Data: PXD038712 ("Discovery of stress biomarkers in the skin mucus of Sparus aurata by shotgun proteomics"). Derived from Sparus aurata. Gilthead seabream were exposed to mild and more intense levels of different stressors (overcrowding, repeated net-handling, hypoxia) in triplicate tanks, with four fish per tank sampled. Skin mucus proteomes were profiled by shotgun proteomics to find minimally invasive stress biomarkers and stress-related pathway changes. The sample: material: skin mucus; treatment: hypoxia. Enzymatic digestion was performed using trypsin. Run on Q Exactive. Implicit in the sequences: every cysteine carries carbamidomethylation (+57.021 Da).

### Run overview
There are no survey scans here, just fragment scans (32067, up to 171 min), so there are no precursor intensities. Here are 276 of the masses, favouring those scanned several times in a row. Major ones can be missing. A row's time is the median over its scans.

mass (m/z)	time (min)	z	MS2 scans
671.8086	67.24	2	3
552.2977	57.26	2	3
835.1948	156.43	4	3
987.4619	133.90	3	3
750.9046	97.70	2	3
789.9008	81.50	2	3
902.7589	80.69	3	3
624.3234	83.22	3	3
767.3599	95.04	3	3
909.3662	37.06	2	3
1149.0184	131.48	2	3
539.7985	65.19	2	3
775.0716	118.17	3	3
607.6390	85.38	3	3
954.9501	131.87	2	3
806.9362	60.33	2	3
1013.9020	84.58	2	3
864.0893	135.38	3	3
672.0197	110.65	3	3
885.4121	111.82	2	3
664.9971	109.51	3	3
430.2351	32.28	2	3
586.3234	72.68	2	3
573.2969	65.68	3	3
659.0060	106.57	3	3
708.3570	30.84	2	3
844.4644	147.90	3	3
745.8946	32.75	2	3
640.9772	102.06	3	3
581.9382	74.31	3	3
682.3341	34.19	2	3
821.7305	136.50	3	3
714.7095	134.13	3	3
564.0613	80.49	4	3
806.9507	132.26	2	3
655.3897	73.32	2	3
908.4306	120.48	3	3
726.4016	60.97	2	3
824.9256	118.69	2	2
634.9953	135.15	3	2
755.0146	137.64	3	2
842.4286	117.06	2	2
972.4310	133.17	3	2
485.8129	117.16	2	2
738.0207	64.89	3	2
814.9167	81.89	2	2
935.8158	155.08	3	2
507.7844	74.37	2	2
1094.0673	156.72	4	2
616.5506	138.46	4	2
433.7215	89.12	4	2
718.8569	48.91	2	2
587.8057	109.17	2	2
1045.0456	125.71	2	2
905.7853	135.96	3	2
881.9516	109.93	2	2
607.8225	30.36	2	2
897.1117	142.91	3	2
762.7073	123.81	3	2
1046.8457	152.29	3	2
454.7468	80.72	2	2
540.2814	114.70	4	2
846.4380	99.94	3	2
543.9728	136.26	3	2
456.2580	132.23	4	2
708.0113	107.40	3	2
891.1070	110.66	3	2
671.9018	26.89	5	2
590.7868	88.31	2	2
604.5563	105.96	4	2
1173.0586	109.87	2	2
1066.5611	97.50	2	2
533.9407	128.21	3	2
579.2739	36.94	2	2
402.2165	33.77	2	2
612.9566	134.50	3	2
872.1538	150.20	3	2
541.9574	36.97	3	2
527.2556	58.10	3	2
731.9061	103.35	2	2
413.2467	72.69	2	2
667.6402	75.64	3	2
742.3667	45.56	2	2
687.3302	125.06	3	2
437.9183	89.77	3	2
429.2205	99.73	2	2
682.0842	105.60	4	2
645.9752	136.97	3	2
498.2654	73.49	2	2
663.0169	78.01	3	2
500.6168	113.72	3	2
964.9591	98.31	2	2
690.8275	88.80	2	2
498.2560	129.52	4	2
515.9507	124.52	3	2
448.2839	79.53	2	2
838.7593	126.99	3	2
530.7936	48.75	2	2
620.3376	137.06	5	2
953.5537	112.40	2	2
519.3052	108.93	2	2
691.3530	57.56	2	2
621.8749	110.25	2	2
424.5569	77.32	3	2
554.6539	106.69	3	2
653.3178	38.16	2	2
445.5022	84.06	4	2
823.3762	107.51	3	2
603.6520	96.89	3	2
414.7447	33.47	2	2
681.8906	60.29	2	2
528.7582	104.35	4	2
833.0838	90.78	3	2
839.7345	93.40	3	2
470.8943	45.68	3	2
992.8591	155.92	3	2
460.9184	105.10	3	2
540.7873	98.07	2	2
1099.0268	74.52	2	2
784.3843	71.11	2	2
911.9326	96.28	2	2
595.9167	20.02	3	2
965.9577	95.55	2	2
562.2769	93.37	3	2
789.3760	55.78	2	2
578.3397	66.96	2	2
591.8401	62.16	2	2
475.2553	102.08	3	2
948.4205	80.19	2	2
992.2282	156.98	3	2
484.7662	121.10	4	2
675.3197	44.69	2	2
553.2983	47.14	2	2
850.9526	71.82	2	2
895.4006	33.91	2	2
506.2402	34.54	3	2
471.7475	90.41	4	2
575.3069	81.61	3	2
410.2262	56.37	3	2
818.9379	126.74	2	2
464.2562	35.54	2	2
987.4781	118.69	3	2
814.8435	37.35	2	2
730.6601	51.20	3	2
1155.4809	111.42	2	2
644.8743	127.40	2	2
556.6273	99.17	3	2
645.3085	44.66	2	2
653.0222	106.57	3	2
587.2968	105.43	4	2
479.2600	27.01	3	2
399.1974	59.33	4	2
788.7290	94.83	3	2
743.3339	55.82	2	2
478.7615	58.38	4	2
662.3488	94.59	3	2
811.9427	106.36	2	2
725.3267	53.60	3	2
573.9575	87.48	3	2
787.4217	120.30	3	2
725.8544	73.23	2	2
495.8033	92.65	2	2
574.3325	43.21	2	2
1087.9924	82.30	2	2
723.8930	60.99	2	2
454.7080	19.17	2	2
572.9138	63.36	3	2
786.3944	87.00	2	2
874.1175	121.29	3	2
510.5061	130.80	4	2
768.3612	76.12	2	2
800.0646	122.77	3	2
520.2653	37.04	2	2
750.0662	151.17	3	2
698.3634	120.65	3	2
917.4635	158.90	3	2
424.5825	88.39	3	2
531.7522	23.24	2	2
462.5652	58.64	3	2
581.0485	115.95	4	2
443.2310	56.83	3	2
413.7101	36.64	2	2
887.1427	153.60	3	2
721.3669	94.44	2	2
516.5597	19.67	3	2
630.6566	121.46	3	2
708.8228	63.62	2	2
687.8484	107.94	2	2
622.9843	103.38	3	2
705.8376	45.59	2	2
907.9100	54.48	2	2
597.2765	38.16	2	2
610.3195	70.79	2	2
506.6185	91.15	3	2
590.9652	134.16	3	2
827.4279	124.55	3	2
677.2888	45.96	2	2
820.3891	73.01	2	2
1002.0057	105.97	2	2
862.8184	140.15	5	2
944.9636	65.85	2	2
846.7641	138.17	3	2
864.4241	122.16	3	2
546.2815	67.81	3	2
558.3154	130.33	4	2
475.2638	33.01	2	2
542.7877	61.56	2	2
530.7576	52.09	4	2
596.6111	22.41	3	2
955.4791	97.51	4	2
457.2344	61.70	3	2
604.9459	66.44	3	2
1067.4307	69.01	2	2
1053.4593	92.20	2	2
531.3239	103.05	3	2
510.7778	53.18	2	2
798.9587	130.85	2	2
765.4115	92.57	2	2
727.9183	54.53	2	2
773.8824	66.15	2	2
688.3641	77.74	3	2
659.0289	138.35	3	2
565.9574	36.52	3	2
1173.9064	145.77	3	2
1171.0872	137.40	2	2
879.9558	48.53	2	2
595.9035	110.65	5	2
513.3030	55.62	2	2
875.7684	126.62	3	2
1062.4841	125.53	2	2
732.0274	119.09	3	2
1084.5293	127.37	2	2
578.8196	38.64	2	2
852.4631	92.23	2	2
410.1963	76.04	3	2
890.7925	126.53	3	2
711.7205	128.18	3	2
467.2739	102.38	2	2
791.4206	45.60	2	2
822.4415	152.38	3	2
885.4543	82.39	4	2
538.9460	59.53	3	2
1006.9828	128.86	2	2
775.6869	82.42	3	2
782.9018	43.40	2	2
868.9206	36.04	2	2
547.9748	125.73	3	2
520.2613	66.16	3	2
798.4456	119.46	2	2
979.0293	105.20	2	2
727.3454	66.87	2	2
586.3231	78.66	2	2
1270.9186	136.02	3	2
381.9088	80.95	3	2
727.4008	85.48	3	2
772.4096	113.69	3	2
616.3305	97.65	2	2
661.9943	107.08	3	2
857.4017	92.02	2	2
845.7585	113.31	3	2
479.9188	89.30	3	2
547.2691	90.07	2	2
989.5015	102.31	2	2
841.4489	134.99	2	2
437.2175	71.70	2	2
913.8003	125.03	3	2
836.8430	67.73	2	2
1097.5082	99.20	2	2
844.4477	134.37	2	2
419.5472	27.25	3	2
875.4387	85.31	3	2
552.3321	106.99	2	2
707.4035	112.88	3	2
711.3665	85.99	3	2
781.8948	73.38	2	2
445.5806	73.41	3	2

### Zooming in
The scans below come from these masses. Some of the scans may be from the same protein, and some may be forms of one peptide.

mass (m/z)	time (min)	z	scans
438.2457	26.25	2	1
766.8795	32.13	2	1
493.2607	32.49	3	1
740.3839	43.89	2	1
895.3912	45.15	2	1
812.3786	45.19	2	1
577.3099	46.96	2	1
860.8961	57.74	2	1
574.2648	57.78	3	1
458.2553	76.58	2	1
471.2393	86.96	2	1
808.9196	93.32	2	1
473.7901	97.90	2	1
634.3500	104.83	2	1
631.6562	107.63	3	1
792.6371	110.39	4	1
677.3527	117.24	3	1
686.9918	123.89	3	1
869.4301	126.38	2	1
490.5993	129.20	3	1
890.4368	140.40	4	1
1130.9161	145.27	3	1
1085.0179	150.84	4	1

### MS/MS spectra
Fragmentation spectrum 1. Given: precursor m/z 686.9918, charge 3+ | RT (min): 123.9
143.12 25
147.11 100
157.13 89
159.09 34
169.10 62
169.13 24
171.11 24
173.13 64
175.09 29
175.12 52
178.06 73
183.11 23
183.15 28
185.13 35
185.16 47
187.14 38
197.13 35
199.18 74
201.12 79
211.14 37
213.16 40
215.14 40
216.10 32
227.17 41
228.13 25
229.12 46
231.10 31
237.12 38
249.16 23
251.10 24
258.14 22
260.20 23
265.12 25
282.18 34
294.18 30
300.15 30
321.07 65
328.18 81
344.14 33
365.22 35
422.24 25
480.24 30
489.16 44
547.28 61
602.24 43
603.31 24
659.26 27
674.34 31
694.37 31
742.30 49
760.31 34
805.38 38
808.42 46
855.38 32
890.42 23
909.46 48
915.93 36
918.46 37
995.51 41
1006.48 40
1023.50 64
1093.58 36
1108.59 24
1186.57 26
Peptide: CCPAIGTLYNTNTLDAFK
P(correct): 99%
Could also be: none in contention
Source protein: Ubiquitin-like modifier-activating enzyme ATG7 (ATG7, A0A671W3V5)
Assigned peaks:
  147.11 y1
  183.11 y3^2
  282.18 int PAI
  294.18 y2
  300.15 int LDA
  321.07 b2
  365.22 y3
  480.24 y4
  489.16 b4
  602.24 b5
  659.26 b6
  694.37 y6
  742.30 b7-18
  760.31 b7
  808.42 y7
  855.38 b8-18
  909.46 y8
  1006.48 y9-17
  1023.50 y9
  1186.57 y10

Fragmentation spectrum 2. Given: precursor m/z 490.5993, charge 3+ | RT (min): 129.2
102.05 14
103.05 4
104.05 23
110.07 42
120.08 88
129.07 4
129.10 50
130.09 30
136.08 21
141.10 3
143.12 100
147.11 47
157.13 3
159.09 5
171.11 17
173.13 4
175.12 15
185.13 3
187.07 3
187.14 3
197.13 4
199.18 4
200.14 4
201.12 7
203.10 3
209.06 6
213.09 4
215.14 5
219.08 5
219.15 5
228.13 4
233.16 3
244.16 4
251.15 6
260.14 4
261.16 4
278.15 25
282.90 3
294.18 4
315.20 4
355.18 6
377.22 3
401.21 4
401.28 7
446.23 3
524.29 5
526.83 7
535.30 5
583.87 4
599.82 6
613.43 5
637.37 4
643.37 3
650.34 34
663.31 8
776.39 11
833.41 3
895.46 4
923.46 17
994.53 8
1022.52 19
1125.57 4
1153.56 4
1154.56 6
Peptide: GLTERFELFVMK
P(correct): 99%
Could also be: none in contention
Source protein: Lysine--tRNA ligase (KARS1, A0A671XKX2)
Assigned peaks:
  102.05 imm. E
  104.05 imm. M
  120.08 imm. F
  129.10 y1-18
  130.09 y1-17
  143.12 a2
  147.11 y1
  171.11 b2
  187.14 int LT-28
  197.13 int LT-18
  215.14 int LT
  233.16 int LF-28
  244.16 a3
  260.14 y2-18
  261.16 int LF
  278.15 y2
  377.22 y3
  524.29 y4
  535.30 y8^2
  599.82 y9^2
  637.37 y5
  650.34 y10^2
  833.41 b7

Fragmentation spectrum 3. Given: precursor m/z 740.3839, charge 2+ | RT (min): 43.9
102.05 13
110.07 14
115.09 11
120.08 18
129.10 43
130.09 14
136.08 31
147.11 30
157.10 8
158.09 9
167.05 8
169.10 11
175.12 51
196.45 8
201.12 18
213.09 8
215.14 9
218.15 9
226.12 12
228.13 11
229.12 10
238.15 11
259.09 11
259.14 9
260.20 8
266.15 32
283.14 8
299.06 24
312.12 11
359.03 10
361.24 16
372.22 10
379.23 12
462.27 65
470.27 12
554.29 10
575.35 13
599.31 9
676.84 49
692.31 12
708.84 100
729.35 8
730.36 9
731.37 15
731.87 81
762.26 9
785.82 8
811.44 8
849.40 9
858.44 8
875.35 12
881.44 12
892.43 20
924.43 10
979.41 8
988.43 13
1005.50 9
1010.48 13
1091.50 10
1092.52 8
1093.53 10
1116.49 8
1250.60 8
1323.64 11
Peptide: RALEESYQNLTR
P(correct): 99%
Could also be: none in contention
Source protein: Abl-interactor 1a (ABI1, A0A671WKE3)
Assigned peaks:
  102.05 imm. E
  136.08 imm. Y
  158.09 y1-17
  175.12 y1
  259.14 y2-17
  372.22 y3-17
  470.27 b4
  599.31 b5
  731.37 parent-18^2
  731.87 parent-17^2
  849.40 b7
  881.44 y7
  1010.48 y8
  1091.50 b9
  1323.64 y11

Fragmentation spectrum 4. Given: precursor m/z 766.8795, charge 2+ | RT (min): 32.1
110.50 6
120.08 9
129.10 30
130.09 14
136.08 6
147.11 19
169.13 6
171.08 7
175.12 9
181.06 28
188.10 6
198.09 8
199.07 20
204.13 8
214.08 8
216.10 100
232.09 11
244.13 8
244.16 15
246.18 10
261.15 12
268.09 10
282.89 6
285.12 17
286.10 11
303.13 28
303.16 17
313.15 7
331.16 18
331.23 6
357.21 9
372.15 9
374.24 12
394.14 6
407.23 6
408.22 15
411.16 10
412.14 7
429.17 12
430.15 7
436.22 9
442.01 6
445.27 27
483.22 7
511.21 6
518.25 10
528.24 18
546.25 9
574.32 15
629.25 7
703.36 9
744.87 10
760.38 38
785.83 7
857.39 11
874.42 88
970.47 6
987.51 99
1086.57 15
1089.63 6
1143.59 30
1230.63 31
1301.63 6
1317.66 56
Peptide: SQSSGVINGEEAQVK
P(correct): 99%
Could also be: none in contention
Source protein: Cingulin b (cgnb, A0A671UQ60)
Assigned peaks:
  129.10 y1-18
  130.09 y1-17
  147.11 y1
  188.10 a2
  198.09 b2-18
  199.07 b2-17
  214.08 int SSG-18
  216.10 b2
  232.09 int SSG
  244.13 int SGV
  246.18 y2
  285.12 b3-18
  286.10 b3-17
  303.13 b3
  331.16 int SSGV
  357.21 y3-17
  372.15 b4-18
  374.24 y3
  429.17 b5-18
  430.15 b5-17
  445.27 y4
  518.25 a6
  528.24 b6-18
  546.25 b6
  574.32 y5
  703.36 y6
  760.38 y7
  857.39 y8-17
  874.42 y8
  970.47 y9-17
  987.51 y9
  1086.57 y10
  1143.59 y11
  1230.63 y12
  1317.66 y13

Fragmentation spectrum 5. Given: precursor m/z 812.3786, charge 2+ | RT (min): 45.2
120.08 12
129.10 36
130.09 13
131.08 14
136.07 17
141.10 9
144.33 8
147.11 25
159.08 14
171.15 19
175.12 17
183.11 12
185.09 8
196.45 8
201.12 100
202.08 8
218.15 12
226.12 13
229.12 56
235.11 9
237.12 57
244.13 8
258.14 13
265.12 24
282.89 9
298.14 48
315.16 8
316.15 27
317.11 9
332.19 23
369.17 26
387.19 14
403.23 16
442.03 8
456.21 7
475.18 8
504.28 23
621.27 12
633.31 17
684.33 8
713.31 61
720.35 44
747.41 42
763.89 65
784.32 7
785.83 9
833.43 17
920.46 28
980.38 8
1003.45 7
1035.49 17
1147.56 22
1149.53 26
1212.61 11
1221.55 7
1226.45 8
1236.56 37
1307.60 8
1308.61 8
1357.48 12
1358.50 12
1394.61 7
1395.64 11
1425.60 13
Peptide: VVPSADEHFYCATK
P(correct): 60%
Could also be: none in contention
Source protein: Dehydrogenase/reductase SDR family member 11 (DHRS11, A0A671YFM2), if the peptide is right
Assigned peaks:
  120.08 imm. F
  129.10 y1-18
  130.09 y1-17
  136.07 imm. Y
  147.11 y1
  171.15 a2
  621.27 y10^2
  713.31 y12^2
  1425.60 y12

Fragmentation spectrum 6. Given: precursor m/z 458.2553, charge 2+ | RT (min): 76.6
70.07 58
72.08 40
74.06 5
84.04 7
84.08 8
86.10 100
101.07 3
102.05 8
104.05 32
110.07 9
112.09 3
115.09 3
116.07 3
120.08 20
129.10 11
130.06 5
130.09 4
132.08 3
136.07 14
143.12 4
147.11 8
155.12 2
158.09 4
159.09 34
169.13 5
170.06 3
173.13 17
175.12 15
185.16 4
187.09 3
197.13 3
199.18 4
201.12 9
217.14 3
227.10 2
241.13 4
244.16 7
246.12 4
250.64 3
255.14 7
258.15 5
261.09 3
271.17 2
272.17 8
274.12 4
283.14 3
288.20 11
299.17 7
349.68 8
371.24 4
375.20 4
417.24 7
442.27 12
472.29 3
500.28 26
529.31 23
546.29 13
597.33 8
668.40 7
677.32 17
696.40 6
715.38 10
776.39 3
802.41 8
Peptide: LSWSGIPR
P(correct): 99%
Could also be: none in contention
Source protein: TBC1 domain family, member 22a (TBC1D22A, A0A671TTG7)
Assigned peaks:
  70.07 imm. P
  86.10 imm. L/I
  112.09 imm. R-17
  158.09 y1-17
  159.09 imm. W
  173.13 a2
  175.12 y1
  201.12 b2
  246.12 int SW-28
  255.14 y2-17
  272.17 y2
  274.12 int SW
  349.68 y6-17^2
  442.27 y4
  529.31 y5
  715.38 y6
  802.41 y7

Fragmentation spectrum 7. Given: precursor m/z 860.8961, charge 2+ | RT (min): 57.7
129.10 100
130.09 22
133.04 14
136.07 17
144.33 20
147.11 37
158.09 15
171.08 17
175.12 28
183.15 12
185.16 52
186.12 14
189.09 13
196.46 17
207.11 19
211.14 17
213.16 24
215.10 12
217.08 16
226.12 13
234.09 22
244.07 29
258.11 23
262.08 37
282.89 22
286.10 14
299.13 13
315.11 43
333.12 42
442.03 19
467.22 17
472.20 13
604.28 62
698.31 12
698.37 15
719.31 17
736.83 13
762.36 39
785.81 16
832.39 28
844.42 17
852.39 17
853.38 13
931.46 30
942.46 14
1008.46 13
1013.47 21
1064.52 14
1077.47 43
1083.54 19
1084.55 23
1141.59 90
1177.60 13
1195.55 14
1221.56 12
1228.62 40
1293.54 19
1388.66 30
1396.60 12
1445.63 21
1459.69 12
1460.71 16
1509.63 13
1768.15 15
Peptide: CTACSPIVLDHYER
P(correct): 99%
Could also be: none in contention
Source protein: Ubiquitin-like modifier-activating enzyme ATG7 (ATG7, A0A671W3V5)
Assigned peaks:
  133.04 a1
  136.07 imm. Y
  158.09 y1-17
  175.12 y1
  234.09 a2
  244.07 b2-18
  262.08 b2
  315.11 b3-18
  333.12 b3
  467.22 y3
  604.28 y4
  719.31 y5
  832.39 y6
  931.46 y7
  1141.59 y9
  1228.62 y10
  1388.66 y11
  1459.69 y12

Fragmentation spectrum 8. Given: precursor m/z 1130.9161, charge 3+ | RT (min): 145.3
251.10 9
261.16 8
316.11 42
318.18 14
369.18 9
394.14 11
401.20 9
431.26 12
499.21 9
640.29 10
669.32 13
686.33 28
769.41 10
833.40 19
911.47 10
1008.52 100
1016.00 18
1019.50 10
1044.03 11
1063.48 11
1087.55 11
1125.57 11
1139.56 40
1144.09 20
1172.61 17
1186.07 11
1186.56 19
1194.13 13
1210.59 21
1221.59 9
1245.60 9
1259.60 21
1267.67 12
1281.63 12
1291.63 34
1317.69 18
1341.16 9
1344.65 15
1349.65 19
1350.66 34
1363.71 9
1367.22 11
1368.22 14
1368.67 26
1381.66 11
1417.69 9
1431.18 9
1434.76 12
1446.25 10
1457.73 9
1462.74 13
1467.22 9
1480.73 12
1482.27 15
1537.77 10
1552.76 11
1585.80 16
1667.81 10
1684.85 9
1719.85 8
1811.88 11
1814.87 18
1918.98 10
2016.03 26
Peptide: AEDIASAVTFVLSAPPHVQIGDVQMRPVEQVS
P(correct): 90%
Could also be: none in contention
Source protein: Dehydrogenase/reductase SDR family member 11 (DHRS11, A0A671YFM2)
Assigned peaks:
  316.11 b3
  640.29 b7-18
  911.47 y16^2
  1008.52 y18^2
  1044.03 y19^2
  1087.55 y20^2
  1144.09 y21^2
  1172.61 y10
  1317.69 y24^2
  1344.65 y12
  1367.22 b26^2
  1446.25 y27^2
  1457.73 y13
  1585.80 y14
  1684.85 y15
  1918.98 y17
  2016.03 y18

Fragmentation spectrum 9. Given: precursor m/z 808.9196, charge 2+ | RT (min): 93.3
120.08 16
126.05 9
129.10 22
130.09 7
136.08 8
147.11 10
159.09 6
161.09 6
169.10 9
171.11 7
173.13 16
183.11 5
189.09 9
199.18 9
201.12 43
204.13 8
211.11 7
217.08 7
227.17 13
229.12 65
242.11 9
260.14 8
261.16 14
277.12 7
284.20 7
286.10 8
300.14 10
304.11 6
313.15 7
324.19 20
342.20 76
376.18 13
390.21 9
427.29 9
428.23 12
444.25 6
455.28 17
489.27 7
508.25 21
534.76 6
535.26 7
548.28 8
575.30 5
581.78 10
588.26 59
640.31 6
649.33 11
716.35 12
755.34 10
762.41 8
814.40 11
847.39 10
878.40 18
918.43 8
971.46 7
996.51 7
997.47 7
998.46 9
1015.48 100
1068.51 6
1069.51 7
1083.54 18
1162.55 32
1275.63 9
Peptide: EVLLFPAMKPDDNK
P(correct): 99%
Could also be: none in contention
Source protein: Lysine--tRNA ligase (KARS1, A0A671XKX2)
Assigned peaks:
  120.08 imm. F
  129.10 y1-18
  130.09 y1-17
  147.11 y1
  169.10 int PA
  199.18 int LL-28
  201.12 a2
  211.11 b2-18
  227.17 int LL
  229.12 b2
  260.14 int MK
  261.16 y2
  300.14 int PAM
  324.19 b3-18
  342.20 b3
  376.18 y3
  427.29 a4
  428.23 int PAMK
  455.28 b4
  508.25 y9^2
  581.78 y10^2
  588.26 y5
  640.31 int PAMKPD
  716.35 y6
  847.39 y7
  918.43 y8
  997.47 y9-18
  998.46 y9-17
  1015.48 y9
  1162.55 y10
  1275.63 y11

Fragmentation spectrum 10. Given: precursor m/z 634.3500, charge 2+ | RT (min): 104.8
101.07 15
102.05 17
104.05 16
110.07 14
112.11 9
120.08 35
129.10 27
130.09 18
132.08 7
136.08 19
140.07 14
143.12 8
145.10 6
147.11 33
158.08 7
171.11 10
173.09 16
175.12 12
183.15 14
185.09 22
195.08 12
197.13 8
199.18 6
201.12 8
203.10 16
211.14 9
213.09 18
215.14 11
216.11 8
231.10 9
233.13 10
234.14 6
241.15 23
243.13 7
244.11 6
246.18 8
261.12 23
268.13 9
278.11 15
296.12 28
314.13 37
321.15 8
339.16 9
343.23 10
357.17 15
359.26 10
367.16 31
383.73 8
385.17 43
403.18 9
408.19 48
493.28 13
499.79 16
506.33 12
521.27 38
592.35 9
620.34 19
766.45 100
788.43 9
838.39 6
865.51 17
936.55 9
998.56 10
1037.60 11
Peptide: ETTAVPYFLVK
P(correct): 99%
Could also be: none in contention
Source protein: Ubiquitin-like modifier-activating enzyme ATG7 (ATG7, A0A671W3V5)
Assigned peaks:
  102.05 a1
  120.08 imm. F
  129.10 y1-18
  130.09 y1-17
  136.08 imm. Y
  143.12 int AV-28
  145.10 int TA-28
  147.11 y1
  171.11 int AV
  173.09 int TA
  197.13 int VP
  203.10 a2
  213.09 b2-18
  231.10 b2
  233.13 int PY-28
  246.18 y2
  261.12 int PY
  314.13 b3-18
  359.26 y3
  383.73 y6^2
  385.17 b4-18
  403.18 b4
  408.19 int PYF
  506.33 y4
  521.27 int PYFL
  620.34 int PYFLV
  766.45 y6
  865.51 y7
  936.55 y8
  1037.60 y9

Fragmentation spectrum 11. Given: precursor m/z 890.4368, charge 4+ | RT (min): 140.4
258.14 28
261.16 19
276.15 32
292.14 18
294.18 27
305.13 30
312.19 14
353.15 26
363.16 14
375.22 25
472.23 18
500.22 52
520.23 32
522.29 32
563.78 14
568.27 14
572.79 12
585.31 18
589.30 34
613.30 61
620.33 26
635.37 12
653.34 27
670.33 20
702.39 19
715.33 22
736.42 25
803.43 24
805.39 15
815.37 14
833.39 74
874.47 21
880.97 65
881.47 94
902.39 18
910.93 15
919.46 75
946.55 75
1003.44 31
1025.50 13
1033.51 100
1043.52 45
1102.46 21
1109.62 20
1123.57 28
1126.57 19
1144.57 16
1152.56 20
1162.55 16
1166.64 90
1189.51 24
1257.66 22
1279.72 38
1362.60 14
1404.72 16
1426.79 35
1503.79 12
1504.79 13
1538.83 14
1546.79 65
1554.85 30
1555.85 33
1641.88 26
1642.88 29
Peptide: IFPGVNAEGYNMSIPMPGHPVNFSQATLSQAQR
P(correct): 90%
Could also be: none in contention
Source protein: Ubiquitin-like modifier-activating enzyme ATG7 (ATG7, A0A671W3V5)
Assigned peaks:
  261.16 b2
  292.14 int PGH
  363.16 int FSQ
  520.23 int PMPGH
  568.27 int PGVNAE
  589.30 y5
  613.30 y17^3
  702.39 y6
  803.43 y7
  874.47 y8
  919.46 y17^2
  1033.51 y19^2
  1162.55 b11
  1362.60 b13-18
  1546.79 y14

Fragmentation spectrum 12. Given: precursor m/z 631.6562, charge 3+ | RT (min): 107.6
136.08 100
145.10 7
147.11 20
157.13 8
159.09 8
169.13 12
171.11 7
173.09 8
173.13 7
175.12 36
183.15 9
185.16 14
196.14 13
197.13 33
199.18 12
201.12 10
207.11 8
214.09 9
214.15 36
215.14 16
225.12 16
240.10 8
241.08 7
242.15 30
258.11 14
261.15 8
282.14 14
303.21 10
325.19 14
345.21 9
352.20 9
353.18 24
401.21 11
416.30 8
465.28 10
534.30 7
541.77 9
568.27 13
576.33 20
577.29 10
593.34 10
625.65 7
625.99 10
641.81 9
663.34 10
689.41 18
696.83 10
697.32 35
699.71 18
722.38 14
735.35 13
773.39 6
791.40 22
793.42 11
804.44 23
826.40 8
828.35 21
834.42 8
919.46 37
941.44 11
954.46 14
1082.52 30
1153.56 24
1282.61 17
Peptide: QIGALQEAYDDLCIKR
P(correct): 99%
Could also be: none in contention
Source protein: Ubiquitin-like modifier-activating enzyme ATG7 (ATG7, A0A671W3V5)
Assigned peaks:
  136.08 imm. Y
  171.11 int IG
  175.12 y1
  214.15 a2
  225.12 b2-17
  240.10 int QE-18
  242.15 b2
  258.11 int QE
  282.14 b3-17
  303.21 y2
  345.21 y5^2
  352.20 b4-18
  353.18 b4-17
  416.30 y3
  465.28 b5-18
  541.77 y8^2
  576.33 y4
  577.29 y9^2
  593.34 b6-18
  625.65 parent-18^3
  625.99 parent-18^3 iso1
  641.81 y10^2
  689.41 y5
  696.83 y11-18^2
  697.32 y11-17^2
  722.38 b7-18
  793.42 b8-18
  804.44 y6
  826.40 y14^2
  919.46 y7
  1082.52 y8
  1153.56 y9
  1282.61 y10
Probably co-isolated: HPVSLEQYLMEGSYNK/3 at m/z 632.30, with y1 147.11, y2 261.15, b5 534.30, y5 568.27, b6 663.34, b7 791.40, y7 828.35, y8 941.44, b8 954.46

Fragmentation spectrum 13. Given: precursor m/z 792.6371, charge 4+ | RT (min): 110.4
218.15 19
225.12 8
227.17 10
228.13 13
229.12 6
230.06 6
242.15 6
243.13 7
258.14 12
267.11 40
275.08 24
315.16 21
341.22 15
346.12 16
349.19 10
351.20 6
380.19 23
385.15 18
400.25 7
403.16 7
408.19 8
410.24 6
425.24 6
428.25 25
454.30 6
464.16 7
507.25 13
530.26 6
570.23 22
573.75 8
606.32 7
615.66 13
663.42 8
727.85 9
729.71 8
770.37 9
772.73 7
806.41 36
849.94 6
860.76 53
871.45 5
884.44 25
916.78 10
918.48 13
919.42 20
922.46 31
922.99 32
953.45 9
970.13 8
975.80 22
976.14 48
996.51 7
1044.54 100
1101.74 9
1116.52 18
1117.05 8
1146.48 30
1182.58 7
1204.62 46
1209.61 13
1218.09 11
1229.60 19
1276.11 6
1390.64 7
Peptide: EICNAYTELNDPIRQRELFEQQAMAK
P(correct): 90%
Could also be: none in contention
Source protein: Lysine--tRNA ligase (KARS1, A0A671XKX2)
Assigned peaks:
  218.15 y2
  225.12 b2-18
  243.13 b2
  346.12 int CNA
  349.19 y3
  385.15 b3-18
  403.16 b3
  570.23 b5-18
  615.66 y15^3
  729.71 y18^3
  772.73 y19^3
  806.41 y20^3
  860.76 y21^3
  884.44 y22^3
  922.46 y23^3
  922.99 y15^2
  975.80 y24^3
  976.14 y24^3 iso1

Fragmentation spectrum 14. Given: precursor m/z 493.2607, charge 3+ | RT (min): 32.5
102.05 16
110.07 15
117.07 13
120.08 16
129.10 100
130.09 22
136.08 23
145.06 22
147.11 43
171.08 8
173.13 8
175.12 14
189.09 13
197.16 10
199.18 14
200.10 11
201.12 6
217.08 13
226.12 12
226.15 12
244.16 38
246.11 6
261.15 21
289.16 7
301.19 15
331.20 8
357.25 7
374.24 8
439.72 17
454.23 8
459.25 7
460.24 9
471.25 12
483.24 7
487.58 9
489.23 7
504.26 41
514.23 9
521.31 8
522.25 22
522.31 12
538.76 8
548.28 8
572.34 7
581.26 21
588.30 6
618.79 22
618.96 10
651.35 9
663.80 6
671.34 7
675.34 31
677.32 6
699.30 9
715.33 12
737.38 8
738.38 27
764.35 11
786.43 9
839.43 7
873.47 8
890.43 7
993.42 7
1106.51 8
Peptide: KLNDYRLDESPK
P(correct): 99%
Could also be: none in contention
Source protein: Ubiquitin-like modifier-activating enzyme ATG7 (ATG7, A0A671W3V5)
Assigned peaks:
  102.05 imm. E
  129.10 y1-18
  130.09 y1-17
  136.08 imm. Y
  147.11 y1
  226.15 y2-18
  244.16 y2
  331.20 y3
  454.23 b4-17
  460.24 y4
  471.25 b4
  487.58 parent-17^3
  504.26 y8^2
  548.28 int DYRL
  618.79 y10^2
  675.34 y11^2
Probably co-isolated: SGTSEFLNK/2 at m/z 491.75, with b2 145.06, b3 246.11, y2 261.15, y3 374.24, y4 521.31, y6 737.38

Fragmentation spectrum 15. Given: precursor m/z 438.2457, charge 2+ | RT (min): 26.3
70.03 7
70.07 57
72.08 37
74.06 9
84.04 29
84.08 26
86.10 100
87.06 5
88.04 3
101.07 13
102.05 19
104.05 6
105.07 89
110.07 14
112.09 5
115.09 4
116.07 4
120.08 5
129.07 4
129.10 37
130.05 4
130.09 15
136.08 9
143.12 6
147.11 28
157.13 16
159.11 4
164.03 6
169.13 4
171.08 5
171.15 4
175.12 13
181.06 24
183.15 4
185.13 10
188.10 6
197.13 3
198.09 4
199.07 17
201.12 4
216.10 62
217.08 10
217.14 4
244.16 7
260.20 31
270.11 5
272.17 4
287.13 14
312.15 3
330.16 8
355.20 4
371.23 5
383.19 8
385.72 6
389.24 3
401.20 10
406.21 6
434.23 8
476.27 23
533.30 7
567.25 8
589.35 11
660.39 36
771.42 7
Peptide: SQAISELK
P(correct): 99%
Could also be: none in contention
Source protein: Lysine--tRNA ligase (KARS1, A0A671XKX2)
Assigned peaks:
  84.04 imm. E-18
  84.08 imm. K-17
  86.10 imm. L/I
  101.07 imm. Q
  102.05 imm. E
  129.10 y1-18
  130.09 y1-17
  147.11 y1
  157.13 int AI-28
  185.13 int AI
  188.10 a2
  198.09 b2-18
  199.07 b2-17
  201.12 int IS
  216.10 b2
  217.08 int SE
  260.20 y2
  270.11 b3-17
  287.13 b3
  312.15 int ISE-18
  330.16 int ISE
  371.23 y3-18
  383.19 b4-17
  385.72 y7-18^2
  389.24 y3
  401.20 int AISE
  476.27 y4
  589.35 y5
  660.39 y6
  771.42 y7-17

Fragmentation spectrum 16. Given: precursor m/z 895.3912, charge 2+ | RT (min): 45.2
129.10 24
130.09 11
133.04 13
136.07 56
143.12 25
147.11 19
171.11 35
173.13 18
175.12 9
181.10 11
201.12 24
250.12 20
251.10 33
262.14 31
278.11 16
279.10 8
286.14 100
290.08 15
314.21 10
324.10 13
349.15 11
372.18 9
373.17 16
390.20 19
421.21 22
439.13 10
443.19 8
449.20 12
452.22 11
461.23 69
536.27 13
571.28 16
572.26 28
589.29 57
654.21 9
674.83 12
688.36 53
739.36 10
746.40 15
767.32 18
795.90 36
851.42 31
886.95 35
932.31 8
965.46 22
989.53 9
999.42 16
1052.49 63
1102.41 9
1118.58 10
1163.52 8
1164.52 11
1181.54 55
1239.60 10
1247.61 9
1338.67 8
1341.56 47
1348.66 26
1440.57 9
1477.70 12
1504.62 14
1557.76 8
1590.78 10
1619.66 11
Peptide: VADYCESNYVQAQDK
P(correct): 99%
Could also be: none in contention
Source protein: Abl-interactor 1a (ABI1, A0A671WKE3)
Assigned peaks:
  129.10 y1-18
  130.09 y1-17
  133.04 imm. C(cam)
  136.07 imm. Y
  143.12 a2
  147.11 y1
  171.11 b2
  250.12 int NY-28
  251.10 int DY-28
  262.14 y2
  278.11 int NY
  279.10 int DY
  286.14 b3
  290.08 int CE
  324.10 int YC
  372.18 y3-18
  373.17 y3-17
  390.20 y3
  421.21 a4
  439.13 int DYC
  443.19 int QAQD
  449.20 b4
  461.23 y4
  571.28 y5-18
  572.26 y5-17
  589.29 y5
  688.36 y6
  851.42 y7
  965.46 y8
  1052.49 y9
  1102.41 b9
  1163.52 y10-18
  1164.52 y10-17
  1181.54 y10
  1341.56 y11
  1504.62 y12
  1619.66 y13
Probably co-isolated: SLLETEESRPISTGGSK/2 at m/z 895.96, with b2 201.12, b3 314.21, y6 536.27, y8 746.40, y10 989.53, y11 1118.58, y12 1247.61, y13 1348.66, y14 1477.70, b15 1557.76, y15 1590.78

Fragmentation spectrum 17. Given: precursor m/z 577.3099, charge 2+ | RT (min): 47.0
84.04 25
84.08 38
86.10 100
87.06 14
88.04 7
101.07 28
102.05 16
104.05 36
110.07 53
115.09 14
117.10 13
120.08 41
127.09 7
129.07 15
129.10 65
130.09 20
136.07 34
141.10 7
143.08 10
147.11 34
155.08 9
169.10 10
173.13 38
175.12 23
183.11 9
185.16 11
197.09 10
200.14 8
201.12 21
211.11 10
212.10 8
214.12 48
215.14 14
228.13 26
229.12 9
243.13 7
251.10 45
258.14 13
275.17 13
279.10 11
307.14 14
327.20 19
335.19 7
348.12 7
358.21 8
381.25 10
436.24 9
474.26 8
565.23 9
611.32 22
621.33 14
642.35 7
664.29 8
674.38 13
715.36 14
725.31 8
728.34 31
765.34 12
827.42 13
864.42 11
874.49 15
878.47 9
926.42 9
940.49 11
Peptide: VNLVYETTSK
P(correct): 99%
Could also be: none in contention
Source protein: Cingulin b (cgnb, A0A671UQ60)
Assigned peaks:
  84.04 imm. E-18
  84.08 imm. K-17
  86.10 imm. L/I
  87.06 imm. N
  102.05 imm. E
  129.10 y1-18
  130.09 y1-17
  136.07 imm. Y
  147.11 y1
  197.09 b2-17
  214.12 b2
  327.20 b3
  335.19 y3
  436.24 y4
  728.34 y6
  827.42 y7
  940.49 y8

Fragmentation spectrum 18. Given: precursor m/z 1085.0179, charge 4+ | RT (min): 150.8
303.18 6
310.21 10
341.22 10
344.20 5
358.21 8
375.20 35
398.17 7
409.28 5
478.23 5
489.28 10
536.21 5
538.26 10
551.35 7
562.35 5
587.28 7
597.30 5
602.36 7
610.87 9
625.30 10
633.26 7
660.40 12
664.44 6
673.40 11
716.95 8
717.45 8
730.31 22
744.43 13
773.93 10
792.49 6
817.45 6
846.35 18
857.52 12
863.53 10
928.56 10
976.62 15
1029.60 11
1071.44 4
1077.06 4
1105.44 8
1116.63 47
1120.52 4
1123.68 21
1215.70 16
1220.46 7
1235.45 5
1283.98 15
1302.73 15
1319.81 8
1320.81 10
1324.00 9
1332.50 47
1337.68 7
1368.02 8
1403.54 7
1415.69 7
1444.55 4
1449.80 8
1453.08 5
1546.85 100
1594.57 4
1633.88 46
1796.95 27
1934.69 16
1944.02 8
Peptide: none found

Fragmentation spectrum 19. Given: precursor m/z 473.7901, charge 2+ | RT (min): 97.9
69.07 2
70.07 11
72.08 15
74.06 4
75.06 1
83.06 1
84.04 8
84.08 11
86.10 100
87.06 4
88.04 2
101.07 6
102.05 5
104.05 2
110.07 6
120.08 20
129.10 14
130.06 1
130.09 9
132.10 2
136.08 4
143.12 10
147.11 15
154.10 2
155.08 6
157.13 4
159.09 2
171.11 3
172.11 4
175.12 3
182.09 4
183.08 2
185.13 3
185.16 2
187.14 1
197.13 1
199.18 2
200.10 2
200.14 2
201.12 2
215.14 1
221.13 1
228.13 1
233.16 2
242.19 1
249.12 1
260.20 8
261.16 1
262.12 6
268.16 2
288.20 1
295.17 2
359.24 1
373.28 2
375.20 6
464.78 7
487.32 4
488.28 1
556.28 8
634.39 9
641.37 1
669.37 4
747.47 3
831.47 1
Peptide: QAIFNILK
P(correct): 99%
Could also be: none in contention
Source protein: Cingulin b (cgnb, A0A671UQ60)
Assigned peaks:
  84.04 imm. Q-17
  84.08 imm. K-17
  86.10 imm. L/I
  87.06 imm. N
  101.07 a1
  120.08 imm. F
  129.10 y1-18
  130.09 y1-17
  147.11 y1
  157.13 int AI-28
  172.11 a2
  182.09 b2-18
  183.08 b2-17
  185.13 int AI
  200.10 b2
  200.14 int NI-28
  228.13 int NI
  233.16 int IF-28
  242.19 y2-18
  260.20 y2
  261.16 int IF
  262.12 int FN
  295.17 b3-18
  373.28 y3
  375.20 int IFN
  464.78 parent-18^2
  487.32 y4
  488.28 int IFNI
  556.28 b5-18
  634.39 y5
  669.37 b6-18
  747.47 y6

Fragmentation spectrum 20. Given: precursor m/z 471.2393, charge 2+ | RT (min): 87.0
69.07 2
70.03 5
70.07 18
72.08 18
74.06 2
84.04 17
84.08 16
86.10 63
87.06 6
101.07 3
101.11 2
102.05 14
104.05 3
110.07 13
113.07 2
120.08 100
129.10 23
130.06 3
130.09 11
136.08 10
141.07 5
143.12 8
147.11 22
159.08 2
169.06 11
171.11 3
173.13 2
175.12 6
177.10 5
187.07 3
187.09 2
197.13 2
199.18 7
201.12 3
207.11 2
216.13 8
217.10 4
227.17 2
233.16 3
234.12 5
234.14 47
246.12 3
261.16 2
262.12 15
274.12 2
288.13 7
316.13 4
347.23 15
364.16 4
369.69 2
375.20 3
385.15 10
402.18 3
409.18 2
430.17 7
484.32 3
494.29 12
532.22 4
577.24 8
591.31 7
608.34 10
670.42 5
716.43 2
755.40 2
Peptide: EGFNFLSK
P(correct): 99%
Could also be: none in contention
Source protein: Ubiquitin-like modifier-activating enzyme ATG7 (ATG7, A0A671W3V5)
Assigned peaks:
  84.04 imm. E-18
  84.08 imm. K-17
  86.10 imm. L/I
  87.06 imm. N
  101.11 imm. K
  102.05 a1
  120.08 imm. F
  129.10 y1-18
  130.09 y1-17
  147.11 y1
  159.08 a2
  169.06 b2-18
  173.13 int LS-28
  187.07 b2
  201.12 int LS
  216.13 y2-18
  233.16 int FL-28
  234.12 int FN-28
  234.14 y2
  261.16 int FL
  262.12 int FN
  316.13 b3-18
  347.23 y3
  369.69 y6-17^2
  375.20 int NFL
  409.18 int FNF
  430.17 b4-18
  494.29 y4
  577.24 b5-18
  591.31 y5-17
  608.34 y5
  755.40 y6

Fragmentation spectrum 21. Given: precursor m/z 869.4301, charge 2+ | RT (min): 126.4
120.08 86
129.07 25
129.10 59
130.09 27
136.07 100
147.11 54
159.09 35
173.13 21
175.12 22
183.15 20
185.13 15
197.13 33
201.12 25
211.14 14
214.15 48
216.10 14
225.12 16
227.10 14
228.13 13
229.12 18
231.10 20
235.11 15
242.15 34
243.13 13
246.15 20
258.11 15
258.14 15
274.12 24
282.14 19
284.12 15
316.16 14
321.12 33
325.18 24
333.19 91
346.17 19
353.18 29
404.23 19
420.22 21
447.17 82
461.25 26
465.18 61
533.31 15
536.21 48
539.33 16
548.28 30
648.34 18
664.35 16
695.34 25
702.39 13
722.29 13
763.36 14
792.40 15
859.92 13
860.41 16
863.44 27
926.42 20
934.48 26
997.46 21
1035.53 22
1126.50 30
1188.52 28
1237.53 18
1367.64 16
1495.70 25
Peptide: QIGALQEAYDDLCIK with an M+1 precursor
P(correct): 95%
Could also be: none in contention
Source protein: Ubiquitin-like modifier-activating enzyme ATG7 (ATG7, A0A671W3V5)
Assigned peaks:
  129.10 y1-18
  130.09 y1-17
  136.07 imm. Y
  147.11 y1
  214.15 a2
  225.12 b2-17
  242.15 b2
  282.14 b3-17
  353.18 b4-17
  420.22 y3
  533.31 y4
  648.34 y5
  763.36 y6
  859.92 parent-18^2
  860.41 parent-17^2
  926.42 y7
  997.46 y8
  1126.50 y9
  1237.53 y10-17
  1367.64 y11
  1495.70 y13

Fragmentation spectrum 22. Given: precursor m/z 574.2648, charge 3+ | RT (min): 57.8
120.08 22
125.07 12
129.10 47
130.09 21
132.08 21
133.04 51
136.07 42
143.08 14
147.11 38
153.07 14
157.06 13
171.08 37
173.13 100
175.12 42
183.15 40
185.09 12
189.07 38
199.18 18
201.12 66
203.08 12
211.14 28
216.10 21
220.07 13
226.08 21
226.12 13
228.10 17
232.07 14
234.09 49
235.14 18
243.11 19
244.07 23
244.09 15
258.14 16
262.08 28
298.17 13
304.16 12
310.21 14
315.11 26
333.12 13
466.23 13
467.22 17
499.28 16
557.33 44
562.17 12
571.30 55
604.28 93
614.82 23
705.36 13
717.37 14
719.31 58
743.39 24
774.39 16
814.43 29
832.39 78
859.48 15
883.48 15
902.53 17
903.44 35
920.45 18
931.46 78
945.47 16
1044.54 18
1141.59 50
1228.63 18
Same neutral mass as scan 7, at another charge and at about the same time. Shared peaks include scan 7's y1, y3, y4, y5, y6, y7, y9 and y10.
Peptide: CTACSPIVLDHYER
P(correct): 99%
Could also be: none in contention
Source protein: Ubiquitin-like modifier-activating enzyme ATG7 (ATG7, A0A671W3V5)
Assigned peaks:
  133.04 a1
  136.07 imm. Y
  175.12 y1
  183.15 int PI-28
  185.09 int SP
  211.14 int PI
  232.07 int AC
  234.09 a2
  244.07 b2-18
  262.08 b2
  298.17 int SPI
  304.16 y2
  310.21 int PIV
  315.11 b3-18
  333.12 b3
  466.23 y7^2
  467.22 y3
  562.17 b5-18
  571.30 y9^2
  604.28 y4
  614.82 y10^2
  719.31 y5
  832.39 y6
  931.46 y7
  1044.54 y8
  1141.59 y9
  1228.63 y10

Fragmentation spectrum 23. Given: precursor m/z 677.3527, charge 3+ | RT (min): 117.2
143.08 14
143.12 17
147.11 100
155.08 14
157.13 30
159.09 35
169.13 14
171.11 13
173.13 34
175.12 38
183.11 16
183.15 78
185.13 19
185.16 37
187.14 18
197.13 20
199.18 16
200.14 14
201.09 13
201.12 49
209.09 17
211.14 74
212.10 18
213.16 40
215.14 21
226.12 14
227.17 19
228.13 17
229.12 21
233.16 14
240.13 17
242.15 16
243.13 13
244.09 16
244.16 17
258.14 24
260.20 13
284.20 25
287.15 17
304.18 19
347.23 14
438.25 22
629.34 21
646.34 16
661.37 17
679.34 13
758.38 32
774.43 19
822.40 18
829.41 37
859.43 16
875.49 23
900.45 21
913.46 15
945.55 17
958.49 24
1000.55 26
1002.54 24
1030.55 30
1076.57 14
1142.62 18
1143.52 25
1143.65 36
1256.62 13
Peptide: FRPIDEAAQDLKEELQK
P(correct): 90%
Could also be: none in contention
Source protein: Nuclear factor 7, brain-like (A0A671UJE0)
Assigned peaks:
  147.11 y1
  258.14 y2-17
  287.15 b2-17
  304.18 b2
  629.34 b5
  646.34 y5
  758.38 b6
  774.43 y6
  829.41 b7
  900.45 b8
  1002.54 y8
  1256.62 b11

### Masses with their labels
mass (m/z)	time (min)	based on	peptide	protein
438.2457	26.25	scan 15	SQAISELK	KARS1
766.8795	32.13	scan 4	SQSSGVINGEEAQVK	cgnb
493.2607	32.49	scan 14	KLNDYRLDESPK	ATG7
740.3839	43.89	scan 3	RALEESYQNLTR	ABI1
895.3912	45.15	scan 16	VADYCESNYVQAQDK	ABI1
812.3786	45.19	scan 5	VVPSADEHFYCATK (uncertain)	DHRS11, if the peptide is right
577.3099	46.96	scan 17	VNLVYETTSK	cgnb
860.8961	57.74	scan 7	CTACSPIVLDHYER	ATG7
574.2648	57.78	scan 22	CTACSPIVLDHYER	ATG7
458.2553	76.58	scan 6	LSWSGIPR	TBC1D22A
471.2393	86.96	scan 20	EGFNFLSK	ATG7
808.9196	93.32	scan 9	EVLLFPAMKPDDNK	KARS1
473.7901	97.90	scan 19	QAIFNILK	cgnb
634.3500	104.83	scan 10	ETTAVPYFLVK	ATG7
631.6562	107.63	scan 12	QIGALQEAYDDLCIKR	ATG7
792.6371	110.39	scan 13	EICNAYTELNDPIRQRELFEQQAMAK	KARS1
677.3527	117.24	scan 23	FRPIDEAAQDLKEELQK	Nuclear factor 7, brain-like (A0A671UJE0)
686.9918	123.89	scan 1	CCPAIGTLYNTNTLDAFK	ATG7
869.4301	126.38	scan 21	QIGALQEAYDDLCIK with an M+1 precursor	ATG7
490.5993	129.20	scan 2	GLTERFELFVMK	KARS1
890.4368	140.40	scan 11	IFPGVNAEGYNMSIPMPGHPVNFSQATLSQAQR	ATG7
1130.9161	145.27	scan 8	AEDIASAVTFVLSAPPHVQIGDVQMRPVEQVS	DHRS11
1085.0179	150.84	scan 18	unlabelled	-

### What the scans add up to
- Scans 1, 7, 10, 11, 12, 14, 20, 21 and 22: 8 peptides of Ubiquitin-like modifier-activating enzyme ATG7 (ATG7, A0A671W3V5). These scans cover residues 38-49, 84-101, 180-206, 427-459 and 663-684 of its 720 residues.
- Scans 2, 9, 13 and 15: 4 peptides of Lysine--tRNA ligase (KARS1, A0A671XKX2). These scans cover residues 101-108, 501-512, 514-539 and 586-599 of its 609 residues.
- Scans 3 and 16: 2 peptides of Abl-interactor 1a (ABI1, A0A671WKE3). These scans cover residues 17-43 of its 525 residues.
- Scans 4, 17 and 19: 3 peptides of Cingulin b (cgnb, A0A671UQ60). These scans cover residues 385-407 and 421-430 of its 1206 residues.